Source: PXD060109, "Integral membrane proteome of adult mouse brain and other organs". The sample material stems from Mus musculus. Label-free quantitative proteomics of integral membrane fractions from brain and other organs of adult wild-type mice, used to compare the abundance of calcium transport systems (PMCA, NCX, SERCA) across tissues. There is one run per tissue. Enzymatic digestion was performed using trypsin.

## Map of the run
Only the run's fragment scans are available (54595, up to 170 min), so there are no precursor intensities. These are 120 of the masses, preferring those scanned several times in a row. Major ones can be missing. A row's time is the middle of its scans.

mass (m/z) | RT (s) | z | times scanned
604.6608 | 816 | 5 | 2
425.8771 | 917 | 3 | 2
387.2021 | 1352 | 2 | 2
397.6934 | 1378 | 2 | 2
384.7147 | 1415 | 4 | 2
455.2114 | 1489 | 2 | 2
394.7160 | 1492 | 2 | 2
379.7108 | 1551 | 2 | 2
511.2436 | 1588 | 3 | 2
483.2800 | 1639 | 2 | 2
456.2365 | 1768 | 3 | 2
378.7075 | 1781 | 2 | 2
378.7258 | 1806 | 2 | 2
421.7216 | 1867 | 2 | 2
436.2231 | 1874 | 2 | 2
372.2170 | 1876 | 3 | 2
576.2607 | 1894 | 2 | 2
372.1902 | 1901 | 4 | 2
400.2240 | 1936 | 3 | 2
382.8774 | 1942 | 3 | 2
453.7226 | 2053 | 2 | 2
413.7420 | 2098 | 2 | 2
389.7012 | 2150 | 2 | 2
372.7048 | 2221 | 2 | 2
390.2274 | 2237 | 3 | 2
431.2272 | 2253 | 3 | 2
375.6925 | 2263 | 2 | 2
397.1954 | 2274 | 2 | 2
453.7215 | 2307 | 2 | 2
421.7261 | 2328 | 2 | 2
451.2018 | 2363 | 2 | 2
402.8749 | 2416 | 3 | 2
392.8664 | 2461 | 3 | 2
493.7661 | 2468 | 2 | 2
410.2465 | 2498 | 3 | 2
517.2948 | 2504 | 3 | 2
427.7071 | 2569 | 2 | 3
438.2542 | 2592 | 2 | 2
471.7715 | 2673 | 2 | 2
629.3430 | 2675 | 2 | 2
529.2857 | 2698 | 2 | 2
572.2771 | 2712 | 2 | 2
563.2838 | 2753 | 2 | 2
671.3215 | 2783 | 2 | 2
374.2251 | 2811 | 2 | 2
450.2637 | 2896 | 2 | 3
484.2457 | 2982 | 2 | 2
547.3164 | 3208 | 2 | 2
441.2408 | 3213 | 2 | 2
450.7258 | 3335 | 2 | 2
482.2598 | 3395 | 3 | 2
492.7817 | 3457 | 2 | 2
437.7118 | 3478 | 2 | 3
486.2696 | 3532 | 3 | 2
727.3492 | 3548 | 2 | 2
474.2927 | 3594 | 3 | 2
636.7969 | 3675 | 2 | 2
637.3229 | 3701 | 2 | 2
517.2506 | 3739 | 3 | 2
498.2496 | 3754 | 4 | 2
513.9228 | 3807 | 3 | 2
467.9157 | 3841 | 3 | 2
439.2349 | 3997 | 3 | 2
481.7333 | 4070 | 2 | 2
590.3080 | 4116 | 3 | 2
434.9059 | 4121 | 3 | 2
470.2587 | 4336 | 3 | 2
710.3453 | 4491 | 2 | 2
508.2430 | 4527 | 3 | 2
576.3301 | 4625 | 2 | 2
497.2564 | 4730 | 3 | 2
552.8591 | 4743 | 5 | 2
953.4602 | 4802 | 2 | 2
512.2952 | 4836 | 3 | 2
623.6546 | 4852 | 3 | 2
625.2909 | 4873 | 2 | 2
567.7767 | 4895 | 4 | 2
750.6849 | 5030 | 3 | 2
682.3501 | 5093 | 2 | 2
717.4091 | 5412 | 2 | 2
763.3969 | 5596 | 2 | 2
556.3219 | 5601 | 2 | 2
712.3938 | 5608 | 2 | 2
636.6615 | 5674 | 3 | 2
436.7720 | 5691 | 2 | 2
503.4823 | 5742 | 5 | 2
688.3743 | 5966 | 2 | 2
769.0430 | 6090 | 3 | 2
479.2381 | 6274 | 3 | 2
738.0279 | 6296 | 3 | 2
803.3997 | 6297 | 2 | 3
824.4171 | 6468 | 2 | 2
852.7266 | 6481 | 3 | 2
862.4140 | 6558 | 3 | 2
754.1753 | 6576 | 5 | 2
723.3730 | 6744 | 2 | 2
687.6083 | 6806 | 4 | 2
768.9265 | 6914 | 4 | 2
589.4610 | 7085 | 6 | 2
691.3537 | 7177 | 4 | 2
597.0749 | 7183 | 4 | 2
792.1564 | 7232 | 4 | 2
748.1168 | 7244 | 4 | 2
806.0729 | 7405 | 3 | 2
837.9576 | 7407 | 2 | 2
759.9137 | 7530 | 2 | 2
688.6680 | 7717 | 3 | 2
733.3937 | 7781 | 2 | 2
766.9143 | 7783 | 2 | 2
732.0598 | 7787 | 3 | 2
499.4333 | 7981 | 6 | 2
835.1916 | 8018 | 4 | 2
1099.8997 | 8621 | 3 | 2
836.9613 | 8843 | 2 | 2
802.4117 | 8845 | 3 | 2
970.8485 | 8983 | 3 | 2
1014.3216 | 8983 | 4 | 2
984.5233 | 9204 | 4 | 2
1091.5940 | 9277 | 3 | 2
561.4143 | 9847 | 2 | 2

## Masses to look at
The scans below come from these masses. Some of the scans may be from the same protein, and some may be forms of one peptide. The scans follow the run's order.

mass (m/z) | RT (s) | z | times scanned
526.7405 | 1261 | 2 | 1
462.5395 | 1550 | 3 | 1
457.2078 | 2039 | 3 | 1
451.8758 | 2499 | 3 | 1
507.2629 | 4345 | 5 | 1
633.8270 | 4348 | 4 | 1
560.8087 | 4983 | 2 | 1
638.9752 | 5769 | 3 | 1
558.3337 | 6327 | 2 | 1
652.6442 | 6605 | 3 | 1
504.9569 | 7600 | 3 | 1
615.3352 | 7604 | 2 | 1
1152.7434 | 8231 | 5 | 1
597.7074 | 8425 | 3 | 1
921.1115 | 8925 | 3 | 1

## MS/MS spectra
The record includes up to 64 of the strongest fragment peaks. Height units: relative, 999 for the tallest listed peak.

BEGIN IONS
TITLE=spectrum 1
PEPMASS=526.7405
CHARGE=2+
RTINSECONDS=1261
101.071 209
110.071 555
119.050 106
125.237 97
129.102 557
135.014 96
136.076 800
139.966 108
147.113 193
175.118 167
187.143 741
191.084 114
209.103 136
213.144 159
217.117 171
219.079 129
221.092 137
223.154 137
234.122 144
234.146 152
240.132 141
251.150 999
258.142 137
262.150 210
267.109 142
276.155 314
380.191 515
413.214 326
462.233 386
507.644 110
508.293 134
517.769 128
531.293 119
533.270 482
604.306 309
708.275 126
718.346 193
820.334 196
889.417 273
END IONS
Best candidate: YGNNAAAESR (prob. 99%)
Fragment ions: 175.12 y1, 262.15 y2, 462.23 y4, 533.27 y5, 604.31 y6, 718.35 y7, 889.42 y9, 221.09 b2, 136.08 Y immonium

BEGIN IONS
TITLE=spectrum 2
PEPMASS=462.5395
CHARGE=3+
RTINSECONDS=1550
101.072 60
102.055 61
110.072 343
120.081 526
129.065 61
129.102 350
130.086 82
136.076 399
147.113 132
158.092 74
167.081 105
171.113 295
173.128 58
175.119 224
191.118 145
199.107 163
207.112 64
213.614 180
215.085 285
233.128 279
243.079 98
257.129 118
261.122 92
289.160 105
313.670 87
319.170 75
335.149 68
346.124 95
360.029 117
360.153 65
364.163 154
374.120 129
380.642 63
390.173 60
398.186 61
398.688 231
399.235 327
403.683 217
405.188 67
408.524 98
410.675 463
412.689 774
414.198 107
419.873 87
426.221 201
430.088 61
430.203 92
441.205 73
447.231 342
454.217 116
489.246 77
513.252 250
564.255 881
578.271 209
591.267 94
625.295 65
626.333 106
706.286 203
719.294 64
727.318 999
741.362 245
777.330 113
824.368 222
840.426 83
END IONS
Best candidate: M(+15.99)M(+15.99)NHVDLSHNR (prob. 99%)
Fragment ions: 175.12 y1, 289.16 y2, 426.22 y3, 213.61 y3²⁺, 513.25 y4, 257.13 y4²⁺, 626.33 y5, 313.67 y5²⁺, 741.36 y6, 840.43 y7, 489.25 y8²⁺, 380.64 b6²⁺, 158.09 y1-NH3, 441.21 precursor-CH4SO³⁺, 110.07 H immonium

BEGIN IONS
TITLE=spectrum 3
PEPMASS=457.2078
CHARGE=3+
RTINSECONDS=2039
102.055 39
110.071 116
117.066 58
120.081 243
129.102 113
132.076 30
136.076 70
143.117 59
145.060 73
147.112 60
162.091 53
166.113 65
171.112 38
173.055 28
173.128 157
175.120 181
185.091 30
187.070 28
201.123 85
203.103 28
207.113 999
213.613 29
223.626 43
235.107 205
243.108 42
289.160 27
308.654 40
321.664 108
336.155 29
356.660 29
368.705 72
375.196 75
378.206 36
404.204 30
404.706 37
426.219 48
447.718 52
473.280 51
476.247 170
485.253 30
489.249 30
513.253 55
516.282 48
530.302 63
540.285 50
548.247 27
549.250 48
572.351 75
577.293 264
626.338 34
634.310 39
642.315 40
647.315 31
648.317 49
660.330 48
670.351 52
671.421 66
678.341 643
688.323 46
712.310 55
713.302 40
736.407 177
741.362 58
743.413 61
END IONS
Compared with scan 2, the neutral mass is about 16.00 Da lighter. Recurring here: scan 2's y1, y2, y3, y3²⁺, y4, y5, y6 and y8²⁺.
Best candidate: MM(+15.99)NHVDLSHNR (prob. 55%) / M(+15.99)MNHVDLSHNR (prob. 35%)
The site of the modification is ambiguous.
Fragment ions for the first candidate: 175.12 y1, 289.16 y2, 426.22 y3, 213.61 y3²⁺, 513.25 y4, 626.34 y5, 741.36 y6, 489.25 y8²⁺, 110.07 H immonium

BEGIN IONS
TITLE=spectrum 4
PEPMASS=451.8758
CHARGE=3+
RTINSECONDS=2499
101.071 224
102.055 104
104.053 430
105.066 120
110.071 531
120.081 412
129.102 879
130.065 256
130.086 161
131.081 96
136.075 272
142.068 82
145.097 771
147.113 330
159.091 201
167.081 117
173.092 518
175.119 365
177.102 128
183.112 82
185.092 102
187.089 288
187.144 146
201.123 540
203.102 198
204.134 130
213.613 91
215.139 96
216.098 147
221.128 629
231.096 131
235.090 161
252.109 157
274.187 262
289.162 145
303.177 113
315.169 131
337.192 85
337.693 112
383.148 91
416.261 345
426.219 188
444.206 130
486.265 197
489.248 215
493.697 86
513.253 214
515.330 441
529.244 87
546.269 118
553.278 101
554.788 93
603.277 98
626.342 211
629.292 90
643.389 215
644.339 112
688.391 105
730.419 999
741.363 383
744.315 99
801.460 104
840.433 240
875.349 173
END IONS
Relative to scan 2, the neutral mass is about 31.99 Da lighter. Recurring here: that scan's y2, y3, y3²⁺, y4, y5, y6, y7 and y8²⁺.
Best candidate: MMNHVDLSHNR (prob. 99%)
Fragment ions: 175.12 y1, 289.16 y2, 426.22 y3, 213.61 y3²⁺, 513.25 y4, 626.34 y5, 741.36 y6, 840.43 y7, 489.25 y8²⁺, 546.27 y9²⁺, 603.28 y10-NH3²⁺, 235.09 a2, 383.15 MNH internal, 104.05 M immonium, 110.07 H immonium

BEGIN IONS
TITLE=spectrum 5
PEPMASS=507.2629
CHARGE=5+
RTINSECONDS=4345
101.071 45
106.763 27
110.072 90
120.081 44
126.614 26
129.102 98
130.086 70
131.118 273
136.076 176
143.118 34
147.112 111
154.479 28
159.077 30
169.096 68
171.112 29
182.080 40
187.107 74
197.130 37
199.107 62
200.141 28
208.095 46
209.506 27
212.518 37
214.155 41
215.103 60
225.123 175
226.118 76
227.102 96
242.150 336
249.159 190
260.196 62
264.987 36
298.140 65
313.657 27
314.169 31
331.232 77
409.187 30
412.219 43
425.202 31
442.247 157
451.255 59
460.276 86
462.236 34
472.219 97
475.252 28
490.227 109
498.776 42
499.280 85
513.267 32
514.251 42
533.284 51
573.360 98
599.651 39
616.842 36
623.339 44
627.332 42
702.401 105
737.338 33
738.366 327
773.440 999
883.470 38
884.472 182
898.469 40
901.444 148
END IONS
Best candidate: VDPEAPQPTHIDVHIHQESALAK (prob. 90%)
Fragment ions: 147.11 y1, 331.23 y3, 883.47 y8, 498.78 y9²⁺, 616.84 y11²⁺, 533.28 y14³⁺, 898.47 y16²⁺, 215.10 b2, 737.34 b7, 129.10 y1-H2O, 130.09 y1-NH3, 187.11 a2, 101.07 Q immonium, 110.07 H immonium
Another precursor seems to contribute: LQAEIEALK, charge 2, m/z 507.80; its peaks: 242.15 b2, 260.20 y2, 460.28 y4, 573.36 y5, 702.40 y6, 773.44 y7

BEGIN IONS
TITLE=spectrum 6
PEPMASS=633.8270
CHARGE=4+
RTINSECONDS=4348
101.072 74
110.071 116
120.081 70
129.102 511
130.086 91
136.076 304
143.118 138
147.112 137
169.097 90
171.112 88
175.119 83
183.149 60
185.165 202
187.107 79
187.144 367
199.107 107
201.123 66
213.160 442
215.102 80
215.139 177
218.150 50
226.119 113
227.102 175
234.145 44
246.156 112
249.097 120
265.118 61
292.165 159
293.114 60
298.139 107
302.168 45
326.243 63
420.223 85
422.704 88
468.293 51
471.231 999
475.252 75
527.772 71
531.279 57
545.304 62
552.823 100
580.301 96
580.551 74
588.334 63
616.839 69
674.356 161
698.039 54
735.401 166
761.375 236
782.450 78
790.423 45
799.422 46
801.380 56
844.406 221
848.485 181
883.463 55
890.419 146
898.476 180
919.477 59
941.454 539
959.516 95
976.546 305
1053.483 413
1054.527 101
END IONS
The same neutral mass as scan 5, in a different charge state and at about the same time. Shared peaks include scan 5's b2, y1, y8, y11²⁺ and y16²⁺.
Best candidate: VDPEAPQPTHIDVHIHQESALAK (prob. 90%)
Fragment ions: 147.11 y1, 218.15 y2, 883.46 y8, 616.84 y11²⁺, 674.36 y12²⁺, 799.42 y14²⁺, 898.48 y16²⁺, 698.04 y19³⁺, 580.30 y21⁴⁺, 215.10 b2, 129.10 y1-H2O, 130.09 y1-NH3, 201.12 y2-NH3, 790.42 y14-H2O²⁺, 187.11 a2, 101.07 Q immonium, 110.07 H immonium, 580.55 y21⁴⁺ 13C

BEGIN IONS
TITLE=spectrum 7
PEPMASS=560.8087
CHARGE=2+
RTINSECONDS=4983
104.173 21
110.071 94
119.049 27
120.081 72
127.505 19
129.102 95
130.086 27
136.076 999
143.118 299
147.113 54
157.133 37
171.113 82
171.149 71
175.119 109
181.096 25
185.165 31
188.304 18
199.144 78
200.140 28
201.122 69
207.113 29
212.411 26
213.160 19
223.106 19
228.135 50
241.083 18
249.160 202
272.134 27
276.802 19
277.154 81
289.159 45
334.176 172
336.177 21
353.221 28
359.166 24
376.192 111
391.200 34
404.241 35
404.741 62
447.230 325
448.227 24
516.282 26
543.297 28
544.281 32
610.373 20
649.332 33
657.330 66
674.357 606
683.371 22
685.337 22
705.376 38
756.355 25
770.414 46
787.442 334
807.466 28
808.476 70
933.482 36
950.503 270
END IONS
Best candidate: GIYLNLASNR (prob. 99%)
Fragment ions: 175.12 y1, 289.16 y2, 376.19 y3, 447.23 y4, 674.36 y6, 787.44 y7, 950.50 y8, 171.11 b2, 334.18 b3, 272.13 y2-NH3, 359.17 y3-NH3, 657.33 y6-NH3, 770.41 y7-NH3, 933.48 y8-NH3, 543.30 b5-H2O, 544.28 b5-NH3, 143.12 a2, 200.14 LN-CO internal, 228.14 LN internal, 249.16 IY-CO internal, 277.15 IY internal, 391.20 YLN internal, 136.08 Y immonium

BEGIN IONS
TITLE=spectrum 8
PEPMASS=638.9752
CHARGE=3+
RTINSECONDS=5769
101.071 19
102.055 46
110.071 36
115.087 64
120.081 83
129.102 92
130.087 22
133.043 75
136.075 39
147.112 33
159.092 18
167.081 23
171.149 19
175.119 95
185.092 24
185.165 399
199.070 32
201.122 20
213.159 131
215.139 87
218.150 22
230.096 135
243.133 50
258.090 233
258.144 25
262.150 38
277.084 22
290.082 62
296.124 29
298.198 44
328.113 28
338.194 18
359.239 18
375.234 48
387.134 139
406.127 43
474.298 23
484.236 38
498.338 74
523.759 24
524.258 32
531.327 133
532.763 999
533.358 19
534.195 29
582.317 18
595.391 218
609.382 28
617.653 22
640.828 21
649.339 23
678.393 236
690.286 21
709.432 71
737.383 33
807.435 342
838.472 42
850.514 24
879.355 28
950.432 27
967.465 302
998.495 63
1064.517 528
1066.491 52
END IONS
Best candidate: LEDTEDTLC(+57.02)ENPPLLR (prob. 90%)
Fragment ions: 175.12 y1, 498.34 y4, 595.39 y5, 298.20 y5²⁺, 709.43 y6, 838.47 y7, 998.50 y8, 243.13 b2, 215.14 a2, 102.06 E immonium, 133.04 C(cam) immonium
Another precursor seems to contribute: IVPC(+57.02)EFGVLSR, charge 2, m/z 638.84; its peaks: 213.16 b2, 262.15 y2, 375.23 y3, 474.30 y4, 531.33 y5, 678.39 y6, 807.44 y7, 967.47 y8, 1064.52 y9

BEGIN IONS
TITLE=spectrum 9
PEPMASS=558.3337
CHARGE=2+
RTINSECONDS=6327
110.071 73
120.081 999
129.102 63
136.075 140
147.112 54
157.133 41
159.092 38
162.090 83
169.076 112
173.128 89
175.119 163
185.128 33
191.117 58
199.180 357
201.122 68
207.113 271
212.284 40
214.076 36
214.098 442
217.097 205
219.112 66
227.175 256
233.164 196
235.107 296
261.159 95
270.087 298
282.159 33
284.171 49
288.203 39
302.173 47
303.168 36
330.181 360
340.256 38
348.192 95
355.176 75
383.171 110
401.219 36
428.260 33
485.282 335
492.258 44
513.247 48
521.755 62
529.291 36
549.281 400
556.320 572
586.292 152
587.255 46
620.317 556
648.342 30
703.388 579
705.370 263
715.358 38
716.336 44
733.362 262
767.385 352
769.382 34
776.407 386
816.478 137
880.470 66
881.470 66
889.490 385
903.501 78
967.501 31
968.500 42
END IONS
Best candidate: LLLAGC(+57.02)SLLR (prob. 99%)
Fragment ions: 175.12 y1, 288.20 y2, 648.34 y5, 705.37 y6, 776.41 y7, 889.49 y8, 227.18 b2, 340.26 b3, 199.18 a2
Another precursor seems to contribute: FSLFAGGM(+15.99)LR, charge 2, m/z 557.79; its peaks: 235.11 b2, 348.19 b3, 492.26 y4, 549.28 y5, 620.32 y6, 767.39 y7, 880.47 y8, 967.50 y9

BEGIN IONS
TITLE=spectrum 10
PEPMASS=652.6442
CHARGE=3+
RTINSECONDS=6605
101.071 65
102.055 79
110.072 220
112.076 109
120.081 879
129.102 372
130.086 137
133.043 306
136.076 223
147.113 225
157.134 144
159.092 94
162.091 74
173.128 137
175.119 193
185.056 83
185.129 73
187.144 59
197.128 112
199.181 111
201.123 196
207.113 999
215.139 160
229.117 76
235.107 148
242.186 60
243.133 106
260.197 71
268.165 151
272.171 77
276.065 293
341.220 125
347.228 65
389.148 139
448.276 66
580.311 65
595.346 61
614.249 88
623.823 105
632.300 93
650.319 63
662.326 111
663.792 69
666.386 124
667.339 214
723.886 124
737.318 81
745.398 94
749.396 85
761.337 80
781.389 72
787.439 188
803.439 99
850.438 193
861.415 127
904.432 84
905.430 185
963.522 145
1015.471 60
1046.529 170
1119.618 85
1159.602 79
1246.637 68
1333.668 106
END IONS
Best candidate: SFC(+57.02)DLSSIDQHAFTSLK (prob. 99%)
Fragment ions: 147.11 y1, 260.20 y2, 347.23 y3, 448.28 y4, 595.35 y5, 666.39 y6, 803.44 y7, 1046.53 y9, 1159.60 y10, 580.31 y10²⁺, 1246.64 y11, 623.82 y11²⁺, 1333.67 y12, 667.34 y12²⁺, 723.89 y13²⁺, 781.39 y14²⁺, 861.42 y15²⁺, 235.11 b2, 129.10 y1-H2O, 130.09 y1-NH3, 242.19 y2-H2O, 207.11 a2, 173.13 LS-CO internal, 201.12 LS internal, 229.12 DL internal, 276.07 C(+57.02)D internal, 389.15 C(+57.02)DL internal, 101.07 Q immonium, 110.07 H immonium, 120.08 F immonium, 133.04 C(cam) immonium

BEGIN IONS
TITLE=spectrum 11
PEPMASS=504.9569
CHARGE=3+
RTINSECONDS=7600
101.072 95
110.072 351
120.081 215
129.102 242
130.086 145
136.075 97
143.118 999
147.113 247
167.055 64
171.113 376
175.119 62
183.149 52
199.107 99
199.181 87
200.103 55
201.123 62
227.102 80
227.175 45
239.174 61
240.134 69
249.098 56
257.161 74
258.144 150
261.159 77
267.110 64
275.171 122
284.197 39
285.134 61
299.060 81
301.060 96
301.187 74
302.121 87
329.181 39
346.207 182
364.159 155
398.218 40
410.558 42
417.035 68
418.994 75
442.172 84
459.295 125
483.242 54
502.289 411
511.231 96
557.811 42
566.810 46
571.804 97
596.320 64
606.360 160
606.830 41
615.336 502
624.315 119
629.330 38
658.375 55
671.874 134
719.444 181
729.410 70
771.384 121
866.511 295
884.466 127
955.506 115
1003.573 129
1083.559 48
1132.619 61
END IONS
Best candidate: GLLPEHFLFLAQK (prob. 99%)
Fragment ions: 147.11 y1, 275.17 y2, 346.21 y3, 459.30 y4, 606.36 y5, 719.44 y6, 866.51 y7, 1003.57 y8, 502.29 y8²⁺, 1132.62 y9, 566.81 y9²⁺, 615.34 y10²⁺, 410.56 y10³⁺, 671.87 y11²⁺, 171.11 b2, 284.20 b3, 129.10 y1-H2O, 130.09 y1-NH3, 257.16 y2-H2O, 258.14 y2-NH3, 329.18 y3-NH3, 143.12 a2, 199.11 PE-CO internal, 199.18 LL-CO internal, 200.10 AQ internal, 227.10 PE internal, 227.18 LL internal, 249.10 EH-H2O internal, 261.16 FL internal, 267.11 EH internal, 285.13 HF internal, 364.16 PEH internal, 398.22 HFL internal, 511.23 PEHF internal, 624.32 PEHFL internal, 771.38 PEHFLF internal, 101.07 Q immonium, 110.07 H immonium, 120.08 F immonium

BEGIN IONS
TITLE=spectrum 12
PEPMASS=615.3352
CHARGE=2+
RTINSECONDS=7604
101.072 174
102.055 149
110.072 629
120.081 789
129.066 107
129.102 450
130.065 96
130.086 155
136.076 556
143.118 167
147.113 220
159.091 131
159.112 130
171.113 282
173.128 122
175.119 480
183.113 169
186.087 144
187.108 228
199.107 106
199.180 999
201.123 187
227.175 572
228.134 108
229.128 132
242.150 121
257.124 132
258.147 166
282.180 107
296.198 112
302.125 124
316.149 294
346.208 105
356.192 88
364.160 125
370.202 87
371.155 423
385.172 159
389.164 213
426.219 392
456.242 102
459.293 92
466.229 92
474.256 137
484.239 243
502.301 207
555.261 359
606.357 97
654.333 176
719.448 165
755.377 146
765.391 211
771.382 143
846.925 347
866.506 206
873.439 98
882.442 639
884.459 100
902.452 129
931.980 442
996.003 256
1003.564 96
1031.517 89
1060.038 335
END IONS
Relative to scan 11, this peptide measures about 283.19 Da lighter. Recurring here: scan 11's y1, y3, y4, y5, y6, y7 and y8.
Best candidate: PEHFLFLAQK (prob. 90%)
Fragment ions: 147.11 y1, 346.21 y3, 459.29 y4, 606.36 y5, 719.45 y6, 866.51 y7, 1003.56 y8, 364.16 b3, 771.38 b6, 884.46 b7, 129.10 y1-H2O, 130.09 y1-NH3, 258.15 y2-NH3, 199.11 a2, 101.07 Q immonium, 102.06 E immonium, 110.07 H immonium, 120.08 F immonium

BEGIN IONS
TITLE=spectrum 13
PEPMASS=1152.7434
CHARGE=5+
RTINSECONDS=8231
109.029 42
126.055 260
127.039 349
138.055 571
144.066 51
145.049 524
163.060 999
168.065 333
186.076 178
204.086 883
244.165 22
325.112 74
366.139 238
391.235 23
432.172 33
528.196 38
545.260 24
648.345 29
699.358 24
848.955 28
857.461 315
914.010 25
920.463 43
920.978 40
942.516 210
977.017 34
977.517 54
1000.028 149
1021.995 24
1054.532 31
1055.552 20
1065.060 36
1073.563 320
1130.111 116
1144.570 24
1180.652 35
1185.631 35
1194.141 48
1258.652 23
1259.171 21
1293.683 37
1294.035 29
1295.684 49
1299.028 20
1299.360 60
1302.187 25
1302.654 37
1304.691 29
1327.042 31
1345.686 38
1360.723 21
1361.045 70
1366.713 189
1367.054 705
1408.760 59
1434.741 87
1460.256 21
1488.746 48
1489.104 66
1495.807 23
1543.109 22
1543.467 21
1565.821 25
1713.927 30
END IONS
Best candidate: VLN(+1864.63)LSHSLLDISSEQLFDGLPALQHLNLQGNHFPK (prob. 90%)
Fragment ions: 244.17 y2, 391.24 y3, 699.36 y6, 1054.53 y9, 1304.69 y11, 1713.93 y15, 857.46 y15²⁺, 914.01 y16²⁺, 942.52 y17²⁺, 1000.03 y18²⁺, 1073.56 y19²⁺, 1130.11 y20²⁺, 1194.14 y21²⁺, 1258.65 y22²⁺, 1302.19 y23²⁺, 1345.69 y24²⁺, 848.96 y15-NH3²⁺, 1065.06 y19-NH3²⁺, 1185.63 y21-NH3²⁺, 1293.68 y23-NH3²⁺, 138.06 HexNAc fragment oxonium, 144.07 HexNAc fragment oxonium, 168.07 HexNAc-2H2O oxonium, 186.08 HexNAc-H2O oxonium, 204.09 HexNAc oxonium, 366.14 HexHexNAc oxonium, 528.20 Hex2HexNAc oxonium, 1299.03 Y0³⁺, 1366.71 Y1³⁺, 432.17 SSEQ internal, 1299.36 Y0³⁺ 13C, 1367.05 Y1³⁺ 13C

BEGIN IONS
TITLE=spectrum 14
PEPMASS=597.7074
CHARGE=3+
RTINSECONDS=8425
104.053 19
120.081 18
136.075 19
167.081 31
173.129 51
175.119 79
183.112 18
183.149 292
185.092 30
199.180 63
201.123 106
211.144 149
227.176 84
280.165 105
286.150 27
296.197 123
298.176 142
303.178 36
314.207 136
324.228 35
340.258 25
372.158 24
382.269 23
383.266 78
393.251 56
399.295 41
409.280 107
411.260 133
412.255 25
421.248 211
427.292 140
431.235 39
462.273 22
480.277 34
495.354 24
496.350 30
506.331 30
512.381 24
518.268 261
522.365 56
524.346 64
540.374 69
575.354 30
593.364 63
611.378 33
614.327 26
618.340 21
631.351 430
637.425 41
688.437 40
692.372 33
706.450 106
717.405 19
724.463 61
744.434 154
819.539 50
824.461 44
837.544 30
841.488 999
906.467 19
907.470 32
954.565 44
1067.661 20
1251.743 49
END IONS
Best candidate: ISIILPSLLPILSQQR (prob. 99%)
Fragment ions: 175.12 y1, 303.18 y2, 431.24 y3, 518.27 y4, 631.35 y5, 744.43 y6, 841.49 y7, 421.25 y7²⁺, 954.57 y8, 1067.66 y9, 1251.74 y11, 201.12 b2, 314.21 b3, 427.29 b4, 540.37 b5, 637.43 b6, 724.46 b7, 837.54 b8, 286.15 y2-NH3, 614.33 y5-NH3, 824.46 y7-NH3, 183.11 b2-H2O, 296.20 b3-H2O, 409.28 b4-H2O, 522.37 b5-H2O, 706.45 b7-H2O, 819.54 b8-H2O, 173.13 a2, 399.30 a4, 512.38 a5, 167.08 PS-H2O internal, 183.15 LP-CO internal, 185.09 PS internal, 199.18 II-CO internal, 211.14 LP internal, 227.18 II internal, 280.17 LPS-H2O internal, 298.18 LPS internal, 324.23 ILP internal, 340.26 IIL internal, 411.26 ILPS internal

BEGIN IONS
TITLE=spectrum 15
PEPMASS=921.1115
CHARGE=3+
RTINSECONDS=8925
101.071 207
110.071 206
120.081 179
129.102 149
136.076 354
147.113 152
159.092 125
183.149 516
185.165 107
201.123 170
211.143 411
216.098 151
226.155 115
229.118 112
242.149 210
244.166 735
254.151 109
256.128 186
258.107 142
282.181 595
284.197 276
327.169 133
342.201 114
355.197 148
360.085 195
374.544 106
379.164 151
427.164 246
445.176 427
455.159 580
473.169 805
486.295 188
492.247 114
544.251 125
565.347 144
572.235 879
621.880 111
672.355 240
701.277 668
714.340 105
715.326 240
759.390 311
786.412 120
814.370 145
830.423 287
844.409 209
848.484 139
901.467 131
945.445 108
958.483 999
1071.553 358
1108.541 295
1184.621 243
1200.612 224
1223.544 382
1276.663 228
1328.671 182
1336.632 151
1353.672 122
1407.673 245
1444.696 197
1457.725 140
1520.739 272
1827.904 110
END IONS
Best candidate: C(+39.99)ESLVEIYSQLQQEIGAASGELEPK (prob. 70%) / another sequence or form (prob. 30%)
Fragment ions: 147.11 y1, 244.17 y2, 486.30 y4, 672.36 y6, 759.39 y7, 830.42 y8, 901.47 y9, 958.48 y10, 1071.55 y11, 1200.61 y12, 1328.67 y13, 360.09 b3, 473.17 b4, 572.24 b5, 701.28 b6, 814.37 b7, 129.10 y1-H2O, 226.16 y2-H2O, 355.20 y3-H2O, 455.16 b4-H2O, 445.18 a4, 201.12 SL internal, 216.10 SQ internal, 229.12 VE internal, 242.15 QL internal, 258.11 QE internal, 342.20 LVE internal, 379.16 YSQ internal, 492.25 IYSQ internal, 101.07 Q immonium, 136.08 Y immonium

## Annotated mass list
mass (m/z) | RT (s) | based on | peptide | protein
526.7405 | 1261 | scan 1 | YGNNAAAESR | Bcl2l1
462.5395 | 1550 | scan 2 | M(+15.99)M(+15.99)NHVDLSHNR | Cd180
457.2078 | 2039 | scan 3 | MM(+15.99)NHVDLSHNR (site uncertain) | Cd180
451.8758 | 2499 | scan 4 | MMNHVDLSHNR | Cd180
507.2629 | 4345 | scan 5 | VDPEAPQPTHIDVHIHQESALAK | Tmem176a
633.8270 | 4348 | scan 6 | VDPEAPQPTHIDVHIHQESALAK | Tmem176a
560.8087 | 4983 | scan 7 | GIYLNLASNR | Cd180
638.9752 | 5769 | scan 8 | LEDTEDTLC(+57.02)ENPPLLR | Cd180
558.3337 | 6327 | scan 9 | LLLAGC(+57.02)SLLR | Tmem176a
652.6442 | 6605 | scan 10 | SFC(+57.02)DLSSIDQHAFTSLK | Cd180
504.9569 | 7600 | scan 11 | GLLPEHFLFLAQK | Stat6
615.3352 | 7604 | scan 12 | PEHFLFLAQK | Stat6
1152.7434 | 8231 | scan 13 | VLN(+1864.63)LSHSLLDISSEQLFDGLPALQHLNLQGNHFPK | Cd180
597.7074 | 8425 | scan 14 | ISIILPSLLPILSQQR | Cd180
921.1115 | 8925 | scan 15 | C(+39.99)ESLVEIYSQLQQEIGAASGELEPK (uncertain) | Stat6, if the peptide is right

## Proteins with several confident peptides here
- Scans 2, 3, 4, 7, 8, 10, 13 and 14: 6 peptides of CD180 antigen (Cd180, Q62192). These scans cover residues 449-483, 504-531, 545-570 and 599-614 of its 661 residues.
- Scans 5, 6 and 9: 2 peptides of Transmembrane protein 176A (Tmem176a, Q9DCS1). These scans cover residues 13-45 of its 244 residues.
- Scans 11 and 12: 2 peptides of Signal transducer and transcription activator 6 (Stat6, P52633). These scans cover residues 468-480 of its 837 residues. Scan 15 may belong here too.